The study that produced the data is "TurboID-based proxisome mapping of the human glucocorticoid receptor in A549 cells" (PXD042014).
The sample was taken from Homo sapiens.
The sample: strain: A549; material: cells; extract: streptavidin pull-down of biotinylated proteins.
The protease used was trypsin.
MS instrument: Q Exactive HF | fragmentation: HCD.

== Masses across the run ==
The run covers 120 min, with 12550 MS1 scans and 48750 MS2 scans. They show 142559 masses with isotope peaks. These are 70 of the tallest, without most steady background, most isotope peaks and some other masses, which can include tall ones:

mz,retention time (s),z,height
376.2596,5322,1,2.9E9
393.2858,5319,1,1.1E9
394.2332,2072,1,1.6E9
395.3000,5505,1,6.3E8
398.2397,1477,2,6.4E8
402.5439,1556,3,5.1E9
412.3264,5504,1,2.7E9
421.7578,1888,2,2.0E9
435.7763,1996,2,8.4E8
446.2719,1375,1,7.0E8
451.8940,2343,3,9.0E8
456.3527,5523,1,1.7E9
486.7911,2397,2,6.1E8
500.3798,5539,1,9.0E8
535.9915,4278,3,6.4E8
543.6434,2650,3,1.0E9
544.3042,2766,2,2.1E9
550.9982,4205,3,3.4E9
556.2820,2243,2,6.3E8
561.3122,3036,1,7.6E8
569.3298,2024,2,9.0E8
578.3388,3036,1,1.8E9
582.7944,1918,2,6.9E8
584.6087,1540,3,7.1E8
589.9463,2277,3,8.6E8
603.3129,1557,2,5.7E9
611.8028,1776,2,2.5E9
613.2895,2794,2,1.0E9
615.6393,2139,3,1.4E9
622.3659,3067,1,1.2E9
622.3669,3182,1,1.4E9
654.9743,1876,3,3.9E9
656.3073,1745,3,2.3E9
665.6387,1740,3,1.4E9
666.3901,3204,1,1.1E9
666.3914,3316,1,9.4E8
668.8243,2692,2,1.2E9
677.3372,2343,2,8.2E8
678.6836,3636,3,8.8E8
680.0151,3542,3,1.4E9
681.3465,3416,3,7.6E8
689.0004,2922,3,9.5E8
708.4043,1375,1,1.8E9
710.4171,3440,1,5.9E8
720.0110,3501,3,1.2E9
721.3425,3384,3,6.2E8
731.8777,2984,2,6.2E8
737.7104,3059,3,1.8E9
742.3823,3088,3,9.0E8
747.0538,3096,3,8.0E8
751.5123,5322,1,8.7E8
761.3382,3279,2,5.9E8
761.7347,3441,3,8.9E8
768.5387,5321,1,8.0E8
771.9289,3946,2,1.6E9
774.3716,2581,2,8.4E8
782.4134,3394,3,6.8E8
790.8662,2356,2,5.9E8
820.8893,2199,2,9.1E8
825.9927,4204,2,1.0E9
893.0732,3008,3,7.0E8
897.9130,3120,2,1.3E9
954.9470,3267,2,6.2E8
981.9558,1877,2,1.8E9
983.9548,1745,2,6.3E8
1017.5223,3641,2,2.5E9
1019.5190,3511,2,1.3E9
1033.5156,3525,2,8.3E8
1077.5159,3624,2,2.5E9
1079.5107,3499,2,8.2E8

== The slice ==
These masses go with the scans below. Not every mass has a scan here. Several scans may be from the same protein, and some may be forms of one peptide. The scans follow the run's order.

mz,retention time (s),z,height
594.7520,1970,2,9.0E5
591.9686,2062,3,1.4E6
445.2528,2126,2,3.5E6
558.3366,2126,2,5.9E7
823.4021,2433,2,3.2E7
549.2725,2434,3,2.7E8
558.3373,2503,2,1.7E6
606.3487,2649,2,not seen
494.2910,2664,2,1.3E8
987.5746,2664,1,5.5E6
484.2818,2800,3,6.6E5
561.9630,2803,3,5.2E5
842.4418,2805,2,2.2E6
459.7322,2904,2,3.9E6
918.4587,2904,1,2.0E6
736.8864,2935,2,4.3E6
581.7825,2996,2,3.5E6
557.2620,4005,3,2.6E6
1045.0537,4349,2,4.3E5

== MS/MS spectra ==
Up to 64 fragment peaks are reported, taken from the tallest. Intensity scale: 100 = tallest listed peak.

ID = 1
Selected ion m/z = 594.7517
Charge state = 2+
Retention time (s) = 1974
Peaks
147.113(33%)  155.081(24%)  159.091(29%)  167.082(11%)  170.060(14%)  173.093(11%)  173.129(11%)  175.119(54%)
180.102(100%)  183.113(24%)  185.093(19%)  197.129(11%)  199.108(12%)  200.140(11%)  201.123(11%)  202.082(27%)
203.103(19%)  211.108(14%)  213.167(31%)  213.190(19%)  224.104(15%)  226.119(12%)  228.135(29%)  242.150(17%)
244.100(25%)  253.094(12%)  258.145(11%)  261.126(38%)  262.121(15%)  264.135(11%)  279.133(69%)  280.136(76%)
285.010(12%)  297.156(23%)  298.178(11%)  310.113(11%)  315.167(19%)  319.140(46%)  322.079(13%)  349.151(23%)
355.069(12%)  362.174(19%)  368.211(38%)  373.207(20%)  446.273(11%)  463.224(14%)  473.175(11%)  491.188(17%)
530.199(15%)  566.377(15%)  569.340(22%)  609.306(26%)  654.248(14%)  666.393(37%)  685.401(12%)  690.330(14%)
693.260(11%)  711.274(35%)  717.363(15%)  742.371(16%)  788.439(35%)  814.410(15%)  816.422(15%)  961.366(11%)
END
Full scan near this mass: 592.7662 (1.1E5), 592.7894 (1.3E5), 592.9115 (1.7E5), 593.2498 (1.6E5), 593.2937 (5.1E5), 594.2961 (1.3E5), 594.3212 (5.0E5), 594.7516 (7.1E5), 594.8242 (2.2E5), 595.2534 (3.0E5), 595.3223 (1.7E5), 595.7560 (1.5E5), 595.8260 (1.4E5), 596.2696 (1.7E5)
ID: INSYGYGDHY 99%
Assigned peaks: 319.140: y2, 491.188: y4, 654.248: y5, 711.274: y6, 961.366: y8, 228.135: b2, 315.167: b3, 473.175: y4-H2O, 693.260: y6-H2O, 211.108: b2-NH3, 297.156: b3-H2O, 200.140: a2

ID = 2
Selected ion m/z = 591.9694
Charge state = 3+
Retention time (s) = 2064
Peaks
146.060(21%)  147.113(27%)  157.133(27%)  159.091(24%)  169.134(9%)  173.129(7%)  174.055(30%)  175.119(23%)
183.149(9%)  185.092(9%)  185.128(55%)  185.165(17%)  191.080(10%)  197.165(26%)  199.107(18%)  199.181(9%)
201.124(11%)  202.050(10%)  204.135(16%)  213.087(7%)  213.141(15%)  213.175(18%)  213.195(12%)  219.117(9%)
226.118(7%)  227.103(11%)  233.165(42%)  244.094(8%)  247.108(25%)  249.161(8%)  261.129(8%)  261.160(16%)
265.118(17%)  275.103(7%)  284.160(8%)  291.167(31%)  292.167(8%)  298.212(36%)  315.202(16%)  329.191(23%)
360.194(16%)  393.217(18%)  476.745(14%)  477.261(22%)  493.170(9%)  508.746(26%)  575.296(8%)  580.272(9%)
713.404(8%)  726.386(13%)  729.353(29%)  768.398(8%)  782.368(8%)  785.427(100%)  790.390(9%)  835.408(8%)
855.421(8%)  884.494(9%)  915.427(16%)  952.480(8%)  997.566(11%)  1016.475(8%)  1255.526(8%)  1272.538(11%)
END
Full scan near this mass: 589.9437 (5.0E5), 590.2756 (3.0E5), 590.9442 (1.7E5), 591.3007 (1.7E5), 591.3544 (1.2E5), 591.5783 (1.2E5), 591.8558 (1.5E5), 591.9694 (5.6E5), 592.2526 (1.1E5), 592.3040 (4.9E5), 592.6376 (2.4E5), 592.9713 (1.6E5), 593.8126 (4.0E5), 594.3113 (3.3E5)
ID: KIFINNEWHDSVSGK 99%
Assigned peaks: 147.113: y1, 204.135: y2, 291.167: y3, 477.261: y5, 729.353: y7, 915.427: y8, 1255.526: y11-NH3, 713.404: b6-NH3, 159.091: imm(W)

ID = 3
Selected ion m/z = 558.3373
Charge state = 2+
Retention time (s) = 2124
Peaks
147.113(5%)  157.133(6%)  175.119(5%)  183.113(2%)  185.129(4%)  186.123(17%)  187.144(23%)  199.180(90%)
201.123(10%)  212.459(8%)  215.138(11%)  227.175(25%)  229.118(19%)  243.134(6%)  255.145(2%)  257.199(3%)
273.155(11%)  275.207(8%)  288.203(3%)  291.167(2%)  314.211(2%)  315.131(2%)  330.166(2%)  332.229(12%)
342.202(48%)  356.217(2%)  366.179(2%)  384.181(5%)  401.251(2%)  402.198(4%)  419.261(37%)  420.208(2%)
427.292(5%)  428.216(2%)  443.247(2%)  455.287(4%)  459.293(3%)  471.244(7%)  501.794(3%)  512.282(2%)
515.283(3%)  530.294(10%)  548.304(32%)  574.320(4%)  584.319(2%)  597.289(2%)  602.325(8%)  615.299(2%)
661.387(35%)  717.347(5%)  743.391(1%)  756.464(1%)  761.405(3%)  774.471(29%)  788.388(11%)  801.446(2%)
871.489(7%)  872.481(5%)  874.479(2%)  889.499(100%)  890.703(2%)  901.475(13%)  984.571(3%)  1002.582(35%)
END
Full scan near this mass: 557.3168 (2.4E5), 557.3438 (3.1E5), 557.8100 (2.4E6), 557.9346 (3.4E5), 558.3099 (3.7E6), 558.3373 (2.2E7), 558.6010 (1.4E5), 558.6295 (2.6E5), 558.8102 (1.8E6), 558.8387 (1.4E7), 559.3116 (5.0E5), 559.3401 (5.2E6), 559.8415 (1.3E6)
ID: ILDLIESGKK 99%
Assigned peaks: 147.113: y1, 275.207: y2, 332.229: y3, 419.261: y4, 548.304: y5, 661.387: y6, 774.471: y7, 889.499: y8, 1002.582: y9, 501.794: y9 2+, 227.175: b2, 342.202: b3, 455.287: b4, 257.199: y2-H2O, 401.251: y4-H2O, 530.294: y5-H2O, 756.464: y7-H2O, 871.489: y8-H2O, 984.571: y9-H2O, 199.180: a2, 314.211: a3, 427.292: a4, 186.123: GK internal, 201.123: LD-CO internal, 215.138: IE-CO internal, 229.118: LD internal, 243.134: IE internal, 255.145: SGK-H2O internal, 273.155: SGK internal, 330.166: IES internal, 356.217: LIE internal, 402.198: ESGK internal, 443.247: LIES internal, 471.244: DLIE internal
Probably co-isolated: LAENIDAQLK (2+), giving 185.129: b2, 428.216: b4, 459.293: y4, 574.320: y5, 801.446: y7

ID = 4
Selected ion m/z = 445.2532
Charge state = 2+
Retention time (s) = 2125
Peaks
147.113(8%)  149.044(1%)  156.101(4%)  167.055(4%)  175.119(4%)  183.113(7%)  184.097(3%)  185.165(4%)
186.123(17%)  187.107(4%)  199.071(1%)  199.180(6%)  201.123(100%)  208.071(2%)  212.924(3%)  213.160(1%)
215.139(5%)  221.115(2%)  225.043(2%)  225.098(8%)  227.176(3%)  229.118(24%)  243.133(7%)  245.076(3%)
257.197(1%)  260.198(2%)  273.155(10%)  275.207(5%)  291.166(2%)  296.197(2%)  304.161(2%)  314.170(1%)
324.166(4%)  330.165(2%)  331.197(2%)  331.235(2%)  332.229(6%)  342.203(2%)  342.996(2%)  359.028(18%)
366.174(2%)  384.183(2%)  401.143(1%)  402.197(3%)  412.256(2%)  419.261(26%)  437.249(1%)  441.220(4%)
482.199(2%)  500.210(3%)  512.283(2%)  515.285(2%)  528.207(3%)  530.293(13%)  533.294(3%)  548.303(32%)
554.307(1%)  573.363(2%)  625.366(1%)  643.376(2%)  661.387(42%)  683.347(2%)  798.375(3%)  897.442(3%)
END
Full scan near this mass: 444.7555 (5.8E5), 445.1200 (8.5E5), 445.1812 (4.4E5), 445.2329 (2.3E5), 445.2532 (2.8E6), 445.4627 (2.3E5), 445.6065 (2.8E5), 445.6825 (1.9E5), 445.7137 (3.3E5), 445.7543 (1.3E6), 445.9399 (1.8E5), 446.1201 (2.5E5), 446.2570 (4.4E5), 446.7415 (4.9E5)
Against scan 3, this peptide measures about 226.17 Da lighter. The two peak together, so the shorter may have broken off the longer in the ion source. Shared peaks include scan 3's y1, y2, y3, y4, y5 and y6. Shifted by that mass: scan 3's b4 to 229.118 (b2 here).
ID: DLIESGKK 99%
Assigned peaks: 147.113: y1, 275.207: y2, 332.229: y3, 419.261: y4, 548.303: y5, 661.387: y6, 331.197: y6 2+, 229.118: b2, 342.203: b3, 257.197: y2-H2O, 530.293: y5-H2O, 643.376: y6-H2O, 201.123: a2, 186.123: GK internal, 199.180: LI-CO internal, 215.139: IE-CO internal, 227.176: LI internal, 243.133: IE internal, 273.155: SGK internal, 330.165: IES internal, 402.197: ESGK internal

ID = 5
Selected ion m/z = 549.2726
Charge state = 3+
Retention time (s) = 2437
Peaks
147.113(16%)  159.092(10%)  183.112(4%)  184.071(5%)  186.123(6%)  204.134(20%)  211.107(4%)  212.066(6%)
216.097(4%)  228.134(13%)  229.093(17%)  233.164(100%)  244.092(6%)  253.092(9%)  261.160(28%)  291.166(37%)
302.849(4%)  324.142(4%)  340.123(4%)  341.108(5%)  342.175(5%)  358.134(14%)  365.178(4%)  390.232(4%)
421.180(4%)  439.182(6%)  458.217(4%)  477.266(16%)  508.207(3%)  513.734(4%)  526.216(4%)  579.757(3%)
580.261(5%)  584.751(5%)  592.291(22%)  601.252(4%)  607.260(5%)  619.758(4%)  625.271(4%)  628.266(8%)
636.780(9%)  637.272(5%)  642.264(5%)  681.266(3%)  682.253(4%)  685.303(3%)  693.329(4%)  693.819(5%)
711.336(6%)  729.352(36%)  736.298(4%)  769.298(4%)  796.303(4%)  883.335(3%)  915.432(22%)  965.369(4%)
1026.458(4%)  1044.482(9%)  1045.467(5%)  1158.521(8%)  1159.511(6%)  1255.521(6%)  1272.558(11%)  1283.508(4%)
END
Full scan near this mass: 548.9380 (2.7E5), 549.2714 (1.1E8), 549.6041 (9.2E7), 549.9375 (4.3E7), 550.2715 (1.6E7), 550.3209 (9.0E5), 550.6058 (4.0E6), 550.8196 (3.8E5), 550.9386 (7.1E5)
Compared with scan 2, the neutral mass is about 128.09 Da lighter. Recurring here: that scan's y1, y2, y3, y5, y7 and y8.
ID: IFINNEWHDSVSGK 99%
Assigned peaks: 147.113: y1, 204.134: y2, 291.166: y3, 390.232: y4, 477.266: y5, 592.291: y6, 729.352: y7, 365.178: y7 2+, 915.432: y8, 458.217: y8 2+, 1044.482: y9, 1158.521: y10, 579.757: y10 2+, 1272.558: y11, 636.780: y11 2+, 693.329: y12 2+, 261.160: b2, 186.123: y2-H2O, 711.336: y7-H2O, 1026.458: y9-H2O, 513.734: y9-H2O 2+, 1255.521: y11-NH3, 628.266: y11-NH3 2+, 233.164: a2, 216.097: NE-CO internal, 228.134: IN internal, 229.093: NN internal, 244.092: NE internal, 253.092: HD internal, 324.142: WH internal, 340.123: HDS internal, 342.175: INN internal, 358.134: NNE internal, 159.092: imm(W)

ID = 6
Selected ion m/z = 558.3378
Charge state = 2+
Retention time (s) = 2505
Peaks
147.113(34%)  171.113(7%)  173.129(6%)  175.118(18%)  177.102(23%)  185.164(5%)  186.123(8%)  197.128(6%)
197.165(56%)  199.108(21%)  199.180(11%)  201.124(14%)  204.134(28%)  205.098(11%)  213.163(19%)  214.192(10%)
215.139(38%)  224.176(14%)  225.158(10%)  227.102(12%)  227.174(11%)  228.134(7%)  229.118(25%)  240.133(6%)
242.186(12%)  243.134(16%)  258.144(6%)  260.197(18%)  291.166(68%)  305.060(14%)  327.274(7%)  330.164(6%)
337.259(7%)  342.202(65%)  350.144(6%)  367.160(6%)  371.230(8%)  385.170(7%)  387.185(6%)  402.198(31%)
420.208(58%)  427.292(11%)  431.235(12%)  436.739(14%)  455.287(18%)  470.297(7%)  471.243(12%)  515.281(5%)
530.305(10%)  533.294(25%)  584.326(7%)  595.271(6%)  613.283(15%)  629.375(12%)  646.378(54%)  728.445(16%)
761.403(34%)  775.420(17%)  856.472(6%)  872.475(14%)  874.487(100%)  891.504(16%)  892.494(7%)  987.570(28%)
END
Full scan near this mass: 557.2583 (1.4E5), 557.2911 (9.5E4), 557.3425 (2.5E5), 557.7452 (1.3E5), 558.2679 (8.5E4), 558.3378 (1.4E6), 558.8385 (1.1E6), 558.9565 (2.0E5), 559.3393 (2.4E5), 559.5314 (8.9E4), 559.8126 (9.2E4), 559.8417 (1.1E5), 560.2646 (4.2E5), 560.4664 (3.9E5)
ID: KILDLIESGK 99%
Assigned peaks: 147.113: y1, 204.134: y2, 291.166: y3, 420.208: y4, 533.294: y5, 646.378: y6, 761.403: y7, 874.487: y8, 987.570: y9, 242.186: b2, 470.297: b4, 186.123: y2-H2O, 402.198: y4-H2O, 515.281: y5-H2O, 258.144: y5-H2O 2+, 856.472: y8-H2O, 224.176: b2-H2O, 225.158: b2-NH3, 337.259: b3-H2O, 214.192: a2, 327.274: a3, 199.180: IL-CO internal, 201.124: LD-CO internal, 215.139: IE-CO internal, 227.174: IL internal, 229.118: LD internal, 243.134: IE internal, 330.164: IES internal, 342.202: ILD internal, 387.185: IESG internal, 455.287: ILDL internal, 471.243: DLIE internal

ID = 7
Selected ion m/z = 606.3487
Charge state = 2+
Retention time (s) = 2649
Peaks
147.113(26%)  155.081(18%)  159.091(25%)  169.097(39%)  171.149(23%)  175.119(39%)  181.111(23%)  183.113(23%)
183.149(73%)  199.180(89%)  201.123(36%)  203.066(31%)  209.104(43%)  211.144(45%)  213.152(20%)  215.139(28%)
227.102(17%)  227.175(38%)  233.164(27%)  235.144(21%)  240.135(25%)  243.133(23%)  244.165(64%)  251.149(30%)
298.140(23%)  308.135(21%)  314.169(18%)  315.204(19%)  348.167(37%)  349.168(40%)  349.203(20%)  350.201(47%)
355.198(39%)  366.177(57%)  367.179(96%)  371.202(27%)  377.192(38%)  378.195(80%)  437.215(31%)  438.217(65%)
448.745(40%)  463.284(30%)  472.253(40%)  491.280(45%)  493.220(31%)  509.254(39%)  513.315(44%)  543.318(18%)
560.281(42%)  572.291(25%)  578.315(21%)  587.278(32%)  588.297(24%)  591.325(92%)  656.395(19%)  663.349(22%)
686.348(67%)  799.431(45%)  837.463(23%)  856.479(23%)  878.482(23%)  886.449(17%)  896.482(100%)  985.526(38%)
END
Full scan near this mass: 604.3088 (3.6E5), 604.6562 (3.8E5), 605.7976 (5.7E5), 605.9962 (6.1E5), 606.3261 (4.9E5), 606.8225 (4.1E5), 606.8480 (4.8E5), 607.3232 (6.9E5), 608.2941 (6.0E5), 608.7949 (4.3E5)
ID: ILEAELAVEPK 90%
Assigned peaks: 147.113: y1, 244.165: y2, 543.318: y5, 656.395: y6, 856.479: y8, 985.526: y9, 227.175: b2, 355.198: y3-H2O, 199.180: a2

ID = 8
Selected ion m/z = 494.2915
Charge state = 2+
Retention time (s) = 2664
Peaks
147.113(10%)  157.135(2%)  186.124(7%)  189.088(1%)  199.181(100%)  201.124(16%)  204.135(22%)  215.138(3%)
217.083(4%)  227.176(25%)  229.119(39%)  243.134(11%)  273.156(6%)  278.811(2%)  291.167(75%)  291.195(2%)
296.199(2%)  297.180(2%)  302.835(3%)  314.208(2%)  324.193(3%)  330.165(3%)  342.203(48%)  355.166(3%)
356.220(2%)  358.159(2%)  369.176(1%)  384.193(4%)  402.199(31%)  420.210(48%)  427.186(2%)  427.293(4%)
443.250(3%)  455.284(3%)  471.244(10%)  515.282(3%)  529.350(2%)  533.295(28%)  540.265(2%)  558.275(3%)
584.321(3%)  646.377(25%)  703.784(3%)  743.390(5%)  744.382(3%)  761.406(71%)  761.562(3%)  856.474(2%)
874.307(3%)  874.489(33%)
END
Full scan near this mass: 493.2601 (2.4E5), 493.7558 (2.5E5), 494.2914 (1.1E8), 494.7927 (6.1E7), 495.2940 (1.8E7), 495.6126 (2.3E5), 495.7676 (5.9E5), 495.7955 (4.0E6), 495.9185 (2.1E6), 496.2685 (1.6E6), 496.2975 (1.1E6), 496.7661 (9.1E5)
Relative to scan 3, the neutral mass is about 128.09 Da lighter. Shared peaks include that scan's b2, b3, b4 and y1. Moved by the same mass: that scan's y3 to 204.135 (y2 here), y4 to 291.167 (y3 here), y5 to 420.210 (y4 here), y6 to 533.295 (y5 here), y7 to 646.377 (y6 here).
ID: ILDLIESGK 99%
Assigned peaks: 147.113: y1, 204.135: y2, 291.167: y3, 420.210: y4, 533.295: y5, 646.377: y6, 761.406: y7, 874.489: y8, 227.176: b2, 342.203: b3, 455.284: b4, 186.124: y2-H2O, 273.156: y3-H2O, 402.199: y4-H2O, 515.282: y5-H2O, 743.390: y7-H2O, 744.382: y7-NH3, 856.474: y8-H2O, 324.193: b3-H2O, 199.181: a2, 314.208: a3, 427.293: a4, 189.088: ES-CO internal, 201.124: LD-CO internal, 215.138: IE-CO internal, 217.083: ES internal, 229.119: LD internal, 243.134: IE internal, 330.165: IES internal, 356.220: LIE internal, 443.250: LIES internal, 471.244: DLIE internal

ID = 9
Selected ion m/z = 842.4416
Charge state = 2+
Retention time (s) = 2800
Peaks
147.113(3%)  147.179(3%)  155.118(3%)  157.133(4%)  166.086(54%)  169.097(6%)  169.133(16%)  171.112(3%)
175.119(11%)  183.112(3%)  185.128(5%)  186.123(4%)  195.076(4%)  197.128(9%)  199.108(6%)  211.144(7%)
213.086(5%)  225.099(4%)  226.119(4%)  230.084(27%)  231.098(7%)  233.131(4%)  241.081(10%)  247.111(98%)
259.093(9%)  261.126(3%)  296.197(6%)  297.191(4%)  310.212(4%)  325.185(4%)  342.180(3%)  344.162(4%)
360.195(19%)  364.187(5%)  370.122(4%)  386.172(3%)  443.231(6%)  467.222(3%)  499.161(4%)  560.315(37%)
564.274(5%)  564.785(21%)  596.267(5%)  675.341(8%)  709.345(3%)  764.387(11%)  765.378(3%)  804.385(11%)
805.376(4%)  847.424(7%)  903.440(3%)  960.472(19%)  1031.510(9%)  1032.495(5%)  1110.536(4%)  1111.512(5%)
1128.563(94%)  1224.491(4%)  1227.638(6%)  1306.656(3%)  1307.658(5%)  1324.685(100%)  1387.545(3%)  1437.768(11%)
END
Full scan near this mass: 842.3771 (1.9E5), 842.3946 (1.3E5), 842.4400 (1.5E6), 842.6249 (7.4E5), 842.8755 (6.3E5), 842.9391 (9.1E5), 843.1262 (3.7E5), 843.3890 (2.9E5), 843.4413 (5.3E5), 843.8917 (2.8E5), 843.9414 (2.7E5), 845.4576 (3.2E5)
ID: VM[Oxidation]IPVPAGVEDGQTVR 99%
Assigned peaks: 175.119: y1, 560.315: y5, 675.341: y6, 804.385: y7, 960.472: y9, 1031.510: y10, 1128.563: y11, 564.785: y11 2+, 1227.638: y12, 1324.685: y13, 1437.768: y14, 247.111: b2, 360.195: b3, 1307.658: y13-NH3, 183.112: b2-CH4SO, 296.197: b3-CH4SO, 169.097: PA internal, 169.133: PV-CO internal, 197.128: PV internal, 211.144: IP internal, 226.119: PAG internal, 233.131: M[Oxidation]I-CO internal, 261.126: M[Oxidation]I internal, 310.212: IPV internal, 325.185: VPAG internal

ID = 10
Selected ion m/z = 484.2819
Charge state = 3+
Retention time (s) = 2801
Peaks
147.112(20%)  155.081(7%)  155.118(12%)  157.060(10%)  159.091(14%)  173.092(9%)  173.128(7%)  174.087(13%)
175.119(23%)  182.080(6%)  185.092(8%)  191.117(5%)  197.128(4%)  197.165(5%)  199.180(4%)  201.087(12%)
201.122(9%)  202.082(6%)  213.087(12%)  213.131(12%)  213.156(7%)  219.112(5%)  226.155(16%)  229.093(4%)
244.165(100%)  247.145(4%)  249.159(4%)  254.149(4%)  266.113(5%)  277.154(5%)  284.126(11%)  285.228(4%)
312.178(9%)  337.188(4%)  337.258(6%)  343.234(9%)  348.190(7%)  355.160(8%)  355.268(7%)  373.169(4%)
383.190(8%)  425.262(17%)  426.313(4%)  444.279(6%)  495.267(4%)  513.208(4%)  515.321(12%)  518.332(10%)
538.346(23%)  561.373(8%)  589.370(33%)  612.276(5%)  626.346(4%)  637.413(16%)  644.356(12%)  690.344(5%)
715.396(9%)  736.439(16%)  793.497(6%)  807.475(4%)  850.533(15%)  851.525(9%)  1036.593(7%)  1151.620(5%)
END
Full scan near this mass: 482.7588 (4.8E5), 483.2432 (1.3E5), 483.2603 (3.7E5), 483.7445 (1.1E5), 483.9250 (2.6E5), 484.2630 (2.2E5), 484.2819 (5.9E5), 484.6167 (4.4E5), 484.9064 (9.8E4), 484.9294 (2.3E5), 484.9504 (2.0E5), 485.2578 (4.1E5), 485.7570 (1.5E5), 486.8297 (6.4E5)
ID: KLLYAFAEATVPK 99%
Assigned peaks: 147.112: y1, 244.165: y2, 343.234: y3, 444.279: y4, 515.321: y5, 644.356: y6, 715.396: y7, 355.268: b3, 518.332: b4, 589.370: b5, 736.439: b6, 807.475: b7, 226.155: y2-H2O, 249.159: y5-H2O 2+, 626.346: y6-H2O, 337.258: b3-H2O, 561.373: a5, 348.190: LYA internal, 373.169: AEAT internal

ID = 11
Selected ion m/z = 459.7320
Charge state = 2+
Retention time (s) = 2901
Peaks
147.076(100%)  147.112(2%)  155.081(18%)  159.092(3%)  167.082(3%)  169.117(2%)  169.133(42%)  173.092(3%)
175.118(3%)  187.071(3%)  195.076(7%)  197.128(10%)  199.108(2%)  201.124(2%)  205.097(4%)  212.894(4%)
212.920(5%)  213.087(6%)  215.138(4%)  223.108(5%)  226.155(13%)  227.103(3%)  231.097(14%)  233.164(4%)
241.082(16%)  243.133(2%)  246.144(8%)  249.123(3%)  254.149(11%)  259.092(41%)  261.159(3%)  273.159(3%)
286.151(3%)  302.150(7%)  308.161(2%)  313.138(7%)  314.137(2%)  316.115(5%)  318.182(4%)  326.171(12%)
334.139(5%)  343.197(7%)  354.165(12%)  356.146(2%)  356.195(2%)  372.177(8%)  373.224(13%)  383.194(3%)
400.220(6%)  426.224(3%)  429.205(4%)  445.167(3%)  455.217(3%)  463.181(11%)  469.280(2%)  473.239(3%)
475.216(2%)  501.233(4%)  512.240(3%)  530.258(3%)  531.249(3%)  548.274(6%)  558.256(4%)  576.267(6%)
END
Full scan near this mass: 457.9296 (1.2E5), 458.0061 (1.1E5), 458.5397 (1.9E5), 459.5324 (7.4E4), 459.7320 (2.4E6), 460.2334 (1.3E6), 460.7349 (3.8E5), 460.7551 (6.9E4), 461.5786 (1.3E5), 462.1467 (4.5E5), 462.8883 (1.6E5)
ID: EEIFGPVQ 99%
Assigned peaks: 147.076: y1, 246.144: y2, 343.197: y3, 400.220: y4, 259.092: b2, 372.177: b3, 576.267: b5, 326.171: y3-NH3, 383.194: y4-NH3, 530.258: y5-NH3, 241.082: b2-H2O, 354.165: b3-H2O, 501.233: b4-H2O, 558.256: b5-H2O, 231.097: a2, 548.274: a5, 155.081: GP internal, 169.133: PV-CO internal, 197.128: PV internal, 205.097: FG internal, 215.138: EI-CO internal, 233.164: IF-CO internal, 243.133: EI internal, 254.149: GPV internal, 261.159: IF internal, 302.150: FGP internal, 318.182: IFG internal

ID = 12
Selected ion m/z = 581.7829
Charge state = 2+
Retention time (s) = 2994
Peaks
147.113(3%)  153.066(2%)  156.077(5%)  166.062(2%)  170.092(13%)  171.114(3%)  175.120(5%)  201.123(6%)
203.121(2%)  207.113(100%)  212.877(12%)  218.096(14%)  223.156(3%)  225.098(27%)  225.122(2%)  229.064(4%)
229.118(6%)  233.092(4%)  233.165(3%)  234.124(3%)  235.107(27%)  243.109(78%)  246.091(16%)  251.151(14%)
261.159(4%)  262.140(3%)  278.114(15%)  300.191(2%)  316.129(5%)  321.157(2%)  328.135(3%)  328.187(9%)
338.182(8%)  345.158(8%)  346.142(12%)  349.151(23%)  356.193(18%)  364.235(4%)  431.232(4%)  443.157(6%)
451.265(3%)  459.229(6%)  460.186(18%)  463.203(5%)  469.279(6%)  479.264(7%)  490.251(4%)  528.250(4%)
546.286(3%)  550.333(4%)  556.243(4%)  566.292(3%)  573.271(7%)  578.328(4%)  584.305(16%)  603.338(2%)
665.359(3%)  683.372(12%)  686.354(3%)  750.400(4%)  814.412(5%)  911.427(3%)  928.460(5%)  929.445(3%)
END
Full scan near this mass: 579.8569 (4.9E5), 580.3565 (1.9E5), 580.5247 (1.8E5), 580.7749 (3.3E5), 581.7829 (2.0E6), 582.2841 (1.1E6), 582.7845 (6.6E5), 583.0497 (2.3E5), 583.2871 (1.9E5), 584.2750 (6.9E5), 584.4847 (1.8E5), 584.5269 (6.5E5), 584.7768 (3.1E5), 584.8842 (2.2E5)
ID: AYNMVDIIHS 99%
Assigned peaks: 243.109: y2, 356.193: y3, 469.279: y4, 584.305: y5, 683.372: y6, 814.412: y7, 928.460: y8, 235.107: b2, 349.151: b3, 225.098: y2-H2O, 338.182: y3-H2O, 451.265: y4-H2O, 566.292: y5-H2O, 665.359: y6-H2O, 911.427: y8-NH3, 207.113: a2, 321.157: a3, 573.271: p-NH3 2+, 201.123: DI-CO internal, 218.096: NM-CO internal, 223.156: IH-CO internal, 229.118: DI internal, 246.091: NM internal, 251.151: IH internal, 278.114: YN internal, 328.187: VDI internal, 345.158: NMV internal, 346.142: MVD internal, 364.235: IIH internal, 459.229: MVDI internal, 460.186: NMVD internal, 479.264: DIIH internal

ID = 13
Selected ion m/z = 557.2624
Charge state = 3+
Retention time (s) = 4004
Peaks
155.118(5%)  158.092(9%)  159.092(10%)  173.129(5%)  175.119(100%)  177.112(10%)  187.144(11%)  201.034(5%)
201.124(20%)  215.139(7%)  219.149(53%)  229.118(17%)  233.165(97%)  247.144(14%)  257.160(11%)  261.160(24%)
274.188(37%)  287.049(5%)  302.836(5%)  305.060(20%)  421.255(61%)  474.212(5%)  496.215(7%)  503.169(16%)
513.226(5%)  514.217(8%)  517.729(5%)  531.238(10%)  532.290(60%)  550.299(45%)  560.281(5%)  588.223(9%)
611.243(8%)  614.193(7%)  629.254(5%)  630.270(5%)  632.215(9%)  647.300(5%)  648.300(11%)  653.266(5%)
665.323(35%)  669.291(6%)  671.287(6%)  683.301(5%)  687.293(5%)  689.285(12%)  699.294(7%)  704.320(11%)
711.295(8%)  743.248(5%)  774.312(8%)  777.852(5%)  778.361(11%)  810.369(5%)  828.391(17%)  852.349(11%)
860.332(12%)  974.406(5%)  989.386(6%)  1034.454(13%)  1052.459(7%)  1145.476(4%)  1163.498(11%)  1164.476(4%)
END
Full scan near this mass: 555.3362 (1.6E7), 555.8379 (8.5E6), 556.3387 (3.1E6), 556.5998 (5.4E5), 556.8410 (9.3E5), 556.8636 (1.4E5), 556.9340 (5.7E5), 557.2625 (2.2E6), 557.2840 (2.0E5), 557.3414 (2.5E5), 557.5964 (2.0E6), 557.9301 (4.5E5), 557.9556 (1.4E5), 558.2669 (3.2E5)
ID: IFVEESIYDEFVR plus an aluminium ion in place of three protons (+23.958 Da), site not determined 90%
Assigned peaks: 175.119: y1, 274.188: y2, 421.255: y3, 550.299: y4, 665.323: y5, 828.391: y6, 261.160: b2, 158.092: y1-NH3, 257.160: y2-NH3, 532.290: y4-H2O, 648.300: y5-NH3, 1163.498: y9-H2O, 1164.476: y9-NH3, 711.295: b6-H2O, 233.165: a2, 173.129: SI-CO internal, 201.124: SI internal, 219.149: FV-CO internal, 229.118: VE internal, 247.144: FV internal

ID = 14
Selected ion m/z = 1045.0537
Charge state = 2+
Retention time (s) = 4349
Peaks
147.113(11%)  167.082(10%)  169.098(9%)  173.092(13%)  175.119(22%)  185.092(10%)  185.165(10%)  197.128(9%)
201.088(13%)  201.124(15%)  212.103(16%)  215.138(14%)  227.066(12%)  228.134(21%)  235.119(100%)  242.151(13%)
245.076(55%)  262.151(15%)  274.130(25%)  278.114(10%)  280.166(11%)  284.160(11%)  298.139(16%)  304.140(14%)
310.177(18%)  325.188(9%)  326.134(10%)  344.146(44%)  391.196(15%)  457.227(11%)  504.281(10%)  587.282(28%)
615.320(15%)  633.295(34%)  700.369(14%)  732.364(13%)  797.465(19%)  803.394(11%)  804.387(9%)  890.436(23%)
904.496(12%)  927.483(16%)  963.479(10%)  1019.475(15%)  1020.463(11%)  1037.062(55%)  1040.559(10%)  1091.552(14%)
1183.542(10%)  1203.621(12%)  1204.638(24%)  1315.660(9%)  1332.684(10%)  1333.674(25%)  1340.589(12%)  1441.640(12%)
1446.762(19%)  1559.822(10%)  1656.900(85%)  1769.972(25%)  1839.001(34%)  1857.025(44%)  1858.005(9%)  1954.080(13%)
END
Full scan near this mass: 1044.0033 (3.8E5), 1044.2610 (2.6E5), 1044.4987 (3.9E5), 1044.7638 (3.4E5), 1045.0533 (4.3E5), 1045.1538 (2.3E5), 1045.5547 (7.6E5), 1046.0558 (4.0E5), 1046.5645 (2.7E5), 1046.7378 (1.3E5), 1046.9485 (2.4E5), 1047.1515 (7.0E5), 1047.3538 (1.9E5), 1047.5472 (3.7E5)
ID: EDVISTLQYLNLINYYK 90%
Assigned peaks: 147.113: y1, 310.177: y2, 587.282: y4, 700.369: y5, 927.483: y7, 1040.559: y8, 1203.621: y9, 245.076: b2, 344.146: b3, 457.227: b4, 227.066: b2-H2O, 326.134: b3-H2O

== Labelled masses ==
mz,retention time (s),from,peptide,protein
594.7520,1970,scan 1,INSYGYGDHY,DNAJA3
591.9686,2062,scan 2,KIFINNEWHDSVSGK,ALDH1A1
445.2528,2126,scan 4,DLIESGKK,ALDH1A1
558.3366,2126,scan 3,ILDLIESGKK,ALDH1A1
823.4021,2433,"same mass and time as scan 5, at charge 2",IFINNEWHDSVSGK,ALDH1A1
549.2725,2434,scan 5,IFINNEWHDSVSGK,ALDH1A1
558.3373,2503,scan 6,KILDLIESGK,ALDH1A1
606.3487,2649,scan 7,ILEAELAVEPK,RXRA (or a close relative)
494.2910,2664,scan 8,ILDLIESGK,ALDH1A1
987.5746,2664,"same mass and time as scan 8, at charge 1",ILDLIESGK,ALDH1A1
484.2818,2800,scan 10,KLLYAFAEATVPK,PCCB
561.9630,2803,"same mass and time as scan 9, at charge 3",VM[Oxidation]IPVPAGVEDGQTVR,DNAJA3
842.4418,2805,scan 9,VM[Oxidation]IPVPAGVEDGQTVR,DNAJA3
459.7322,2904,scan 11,EEIFGPVQ,ALDH1A1 (or a close relative)
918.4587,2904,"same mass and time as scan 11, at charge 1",EEIFGPVQ,ALDH1A1 (or a close relative)
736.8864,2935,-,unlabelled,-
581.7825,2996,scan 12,AYNMVDIIHS,PCCB
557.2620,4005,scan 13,"IFVEESIYDEFVR and an aluminium ion in place of three protons (+23.958 Da), position not fixed by the fragments",ALDH1A1
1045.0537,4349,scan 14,EDVISTLQYLNLINYYK,KAT5

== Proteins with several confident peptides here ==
- Scans 1 and 9: 2 peptides of DnaJ homolog subfamily A member 3, mitochondrial (DNAJA3, Q96EY1). These scans cover residues 304-319 and 396-405 of its 480 residues.
- Scans 2, 3, 4, 5, 6, 8, 11 and 13: 8 peptides of Aldehyde dehydrogenase 1A1 (ALDH1A1, P00352). These scans cover residues 22-36, 309-321, 353-363 and 399-406 of its 501 residues. 1 of the peptides could also come from a close relative.
- Scans 10 and 12: 2 peptides of Propionyl-CoA carboxylase beta chain, mitochondrial (PCCB, P05166). These scans cover residues 313-322 and 414-426 of its 539 residues.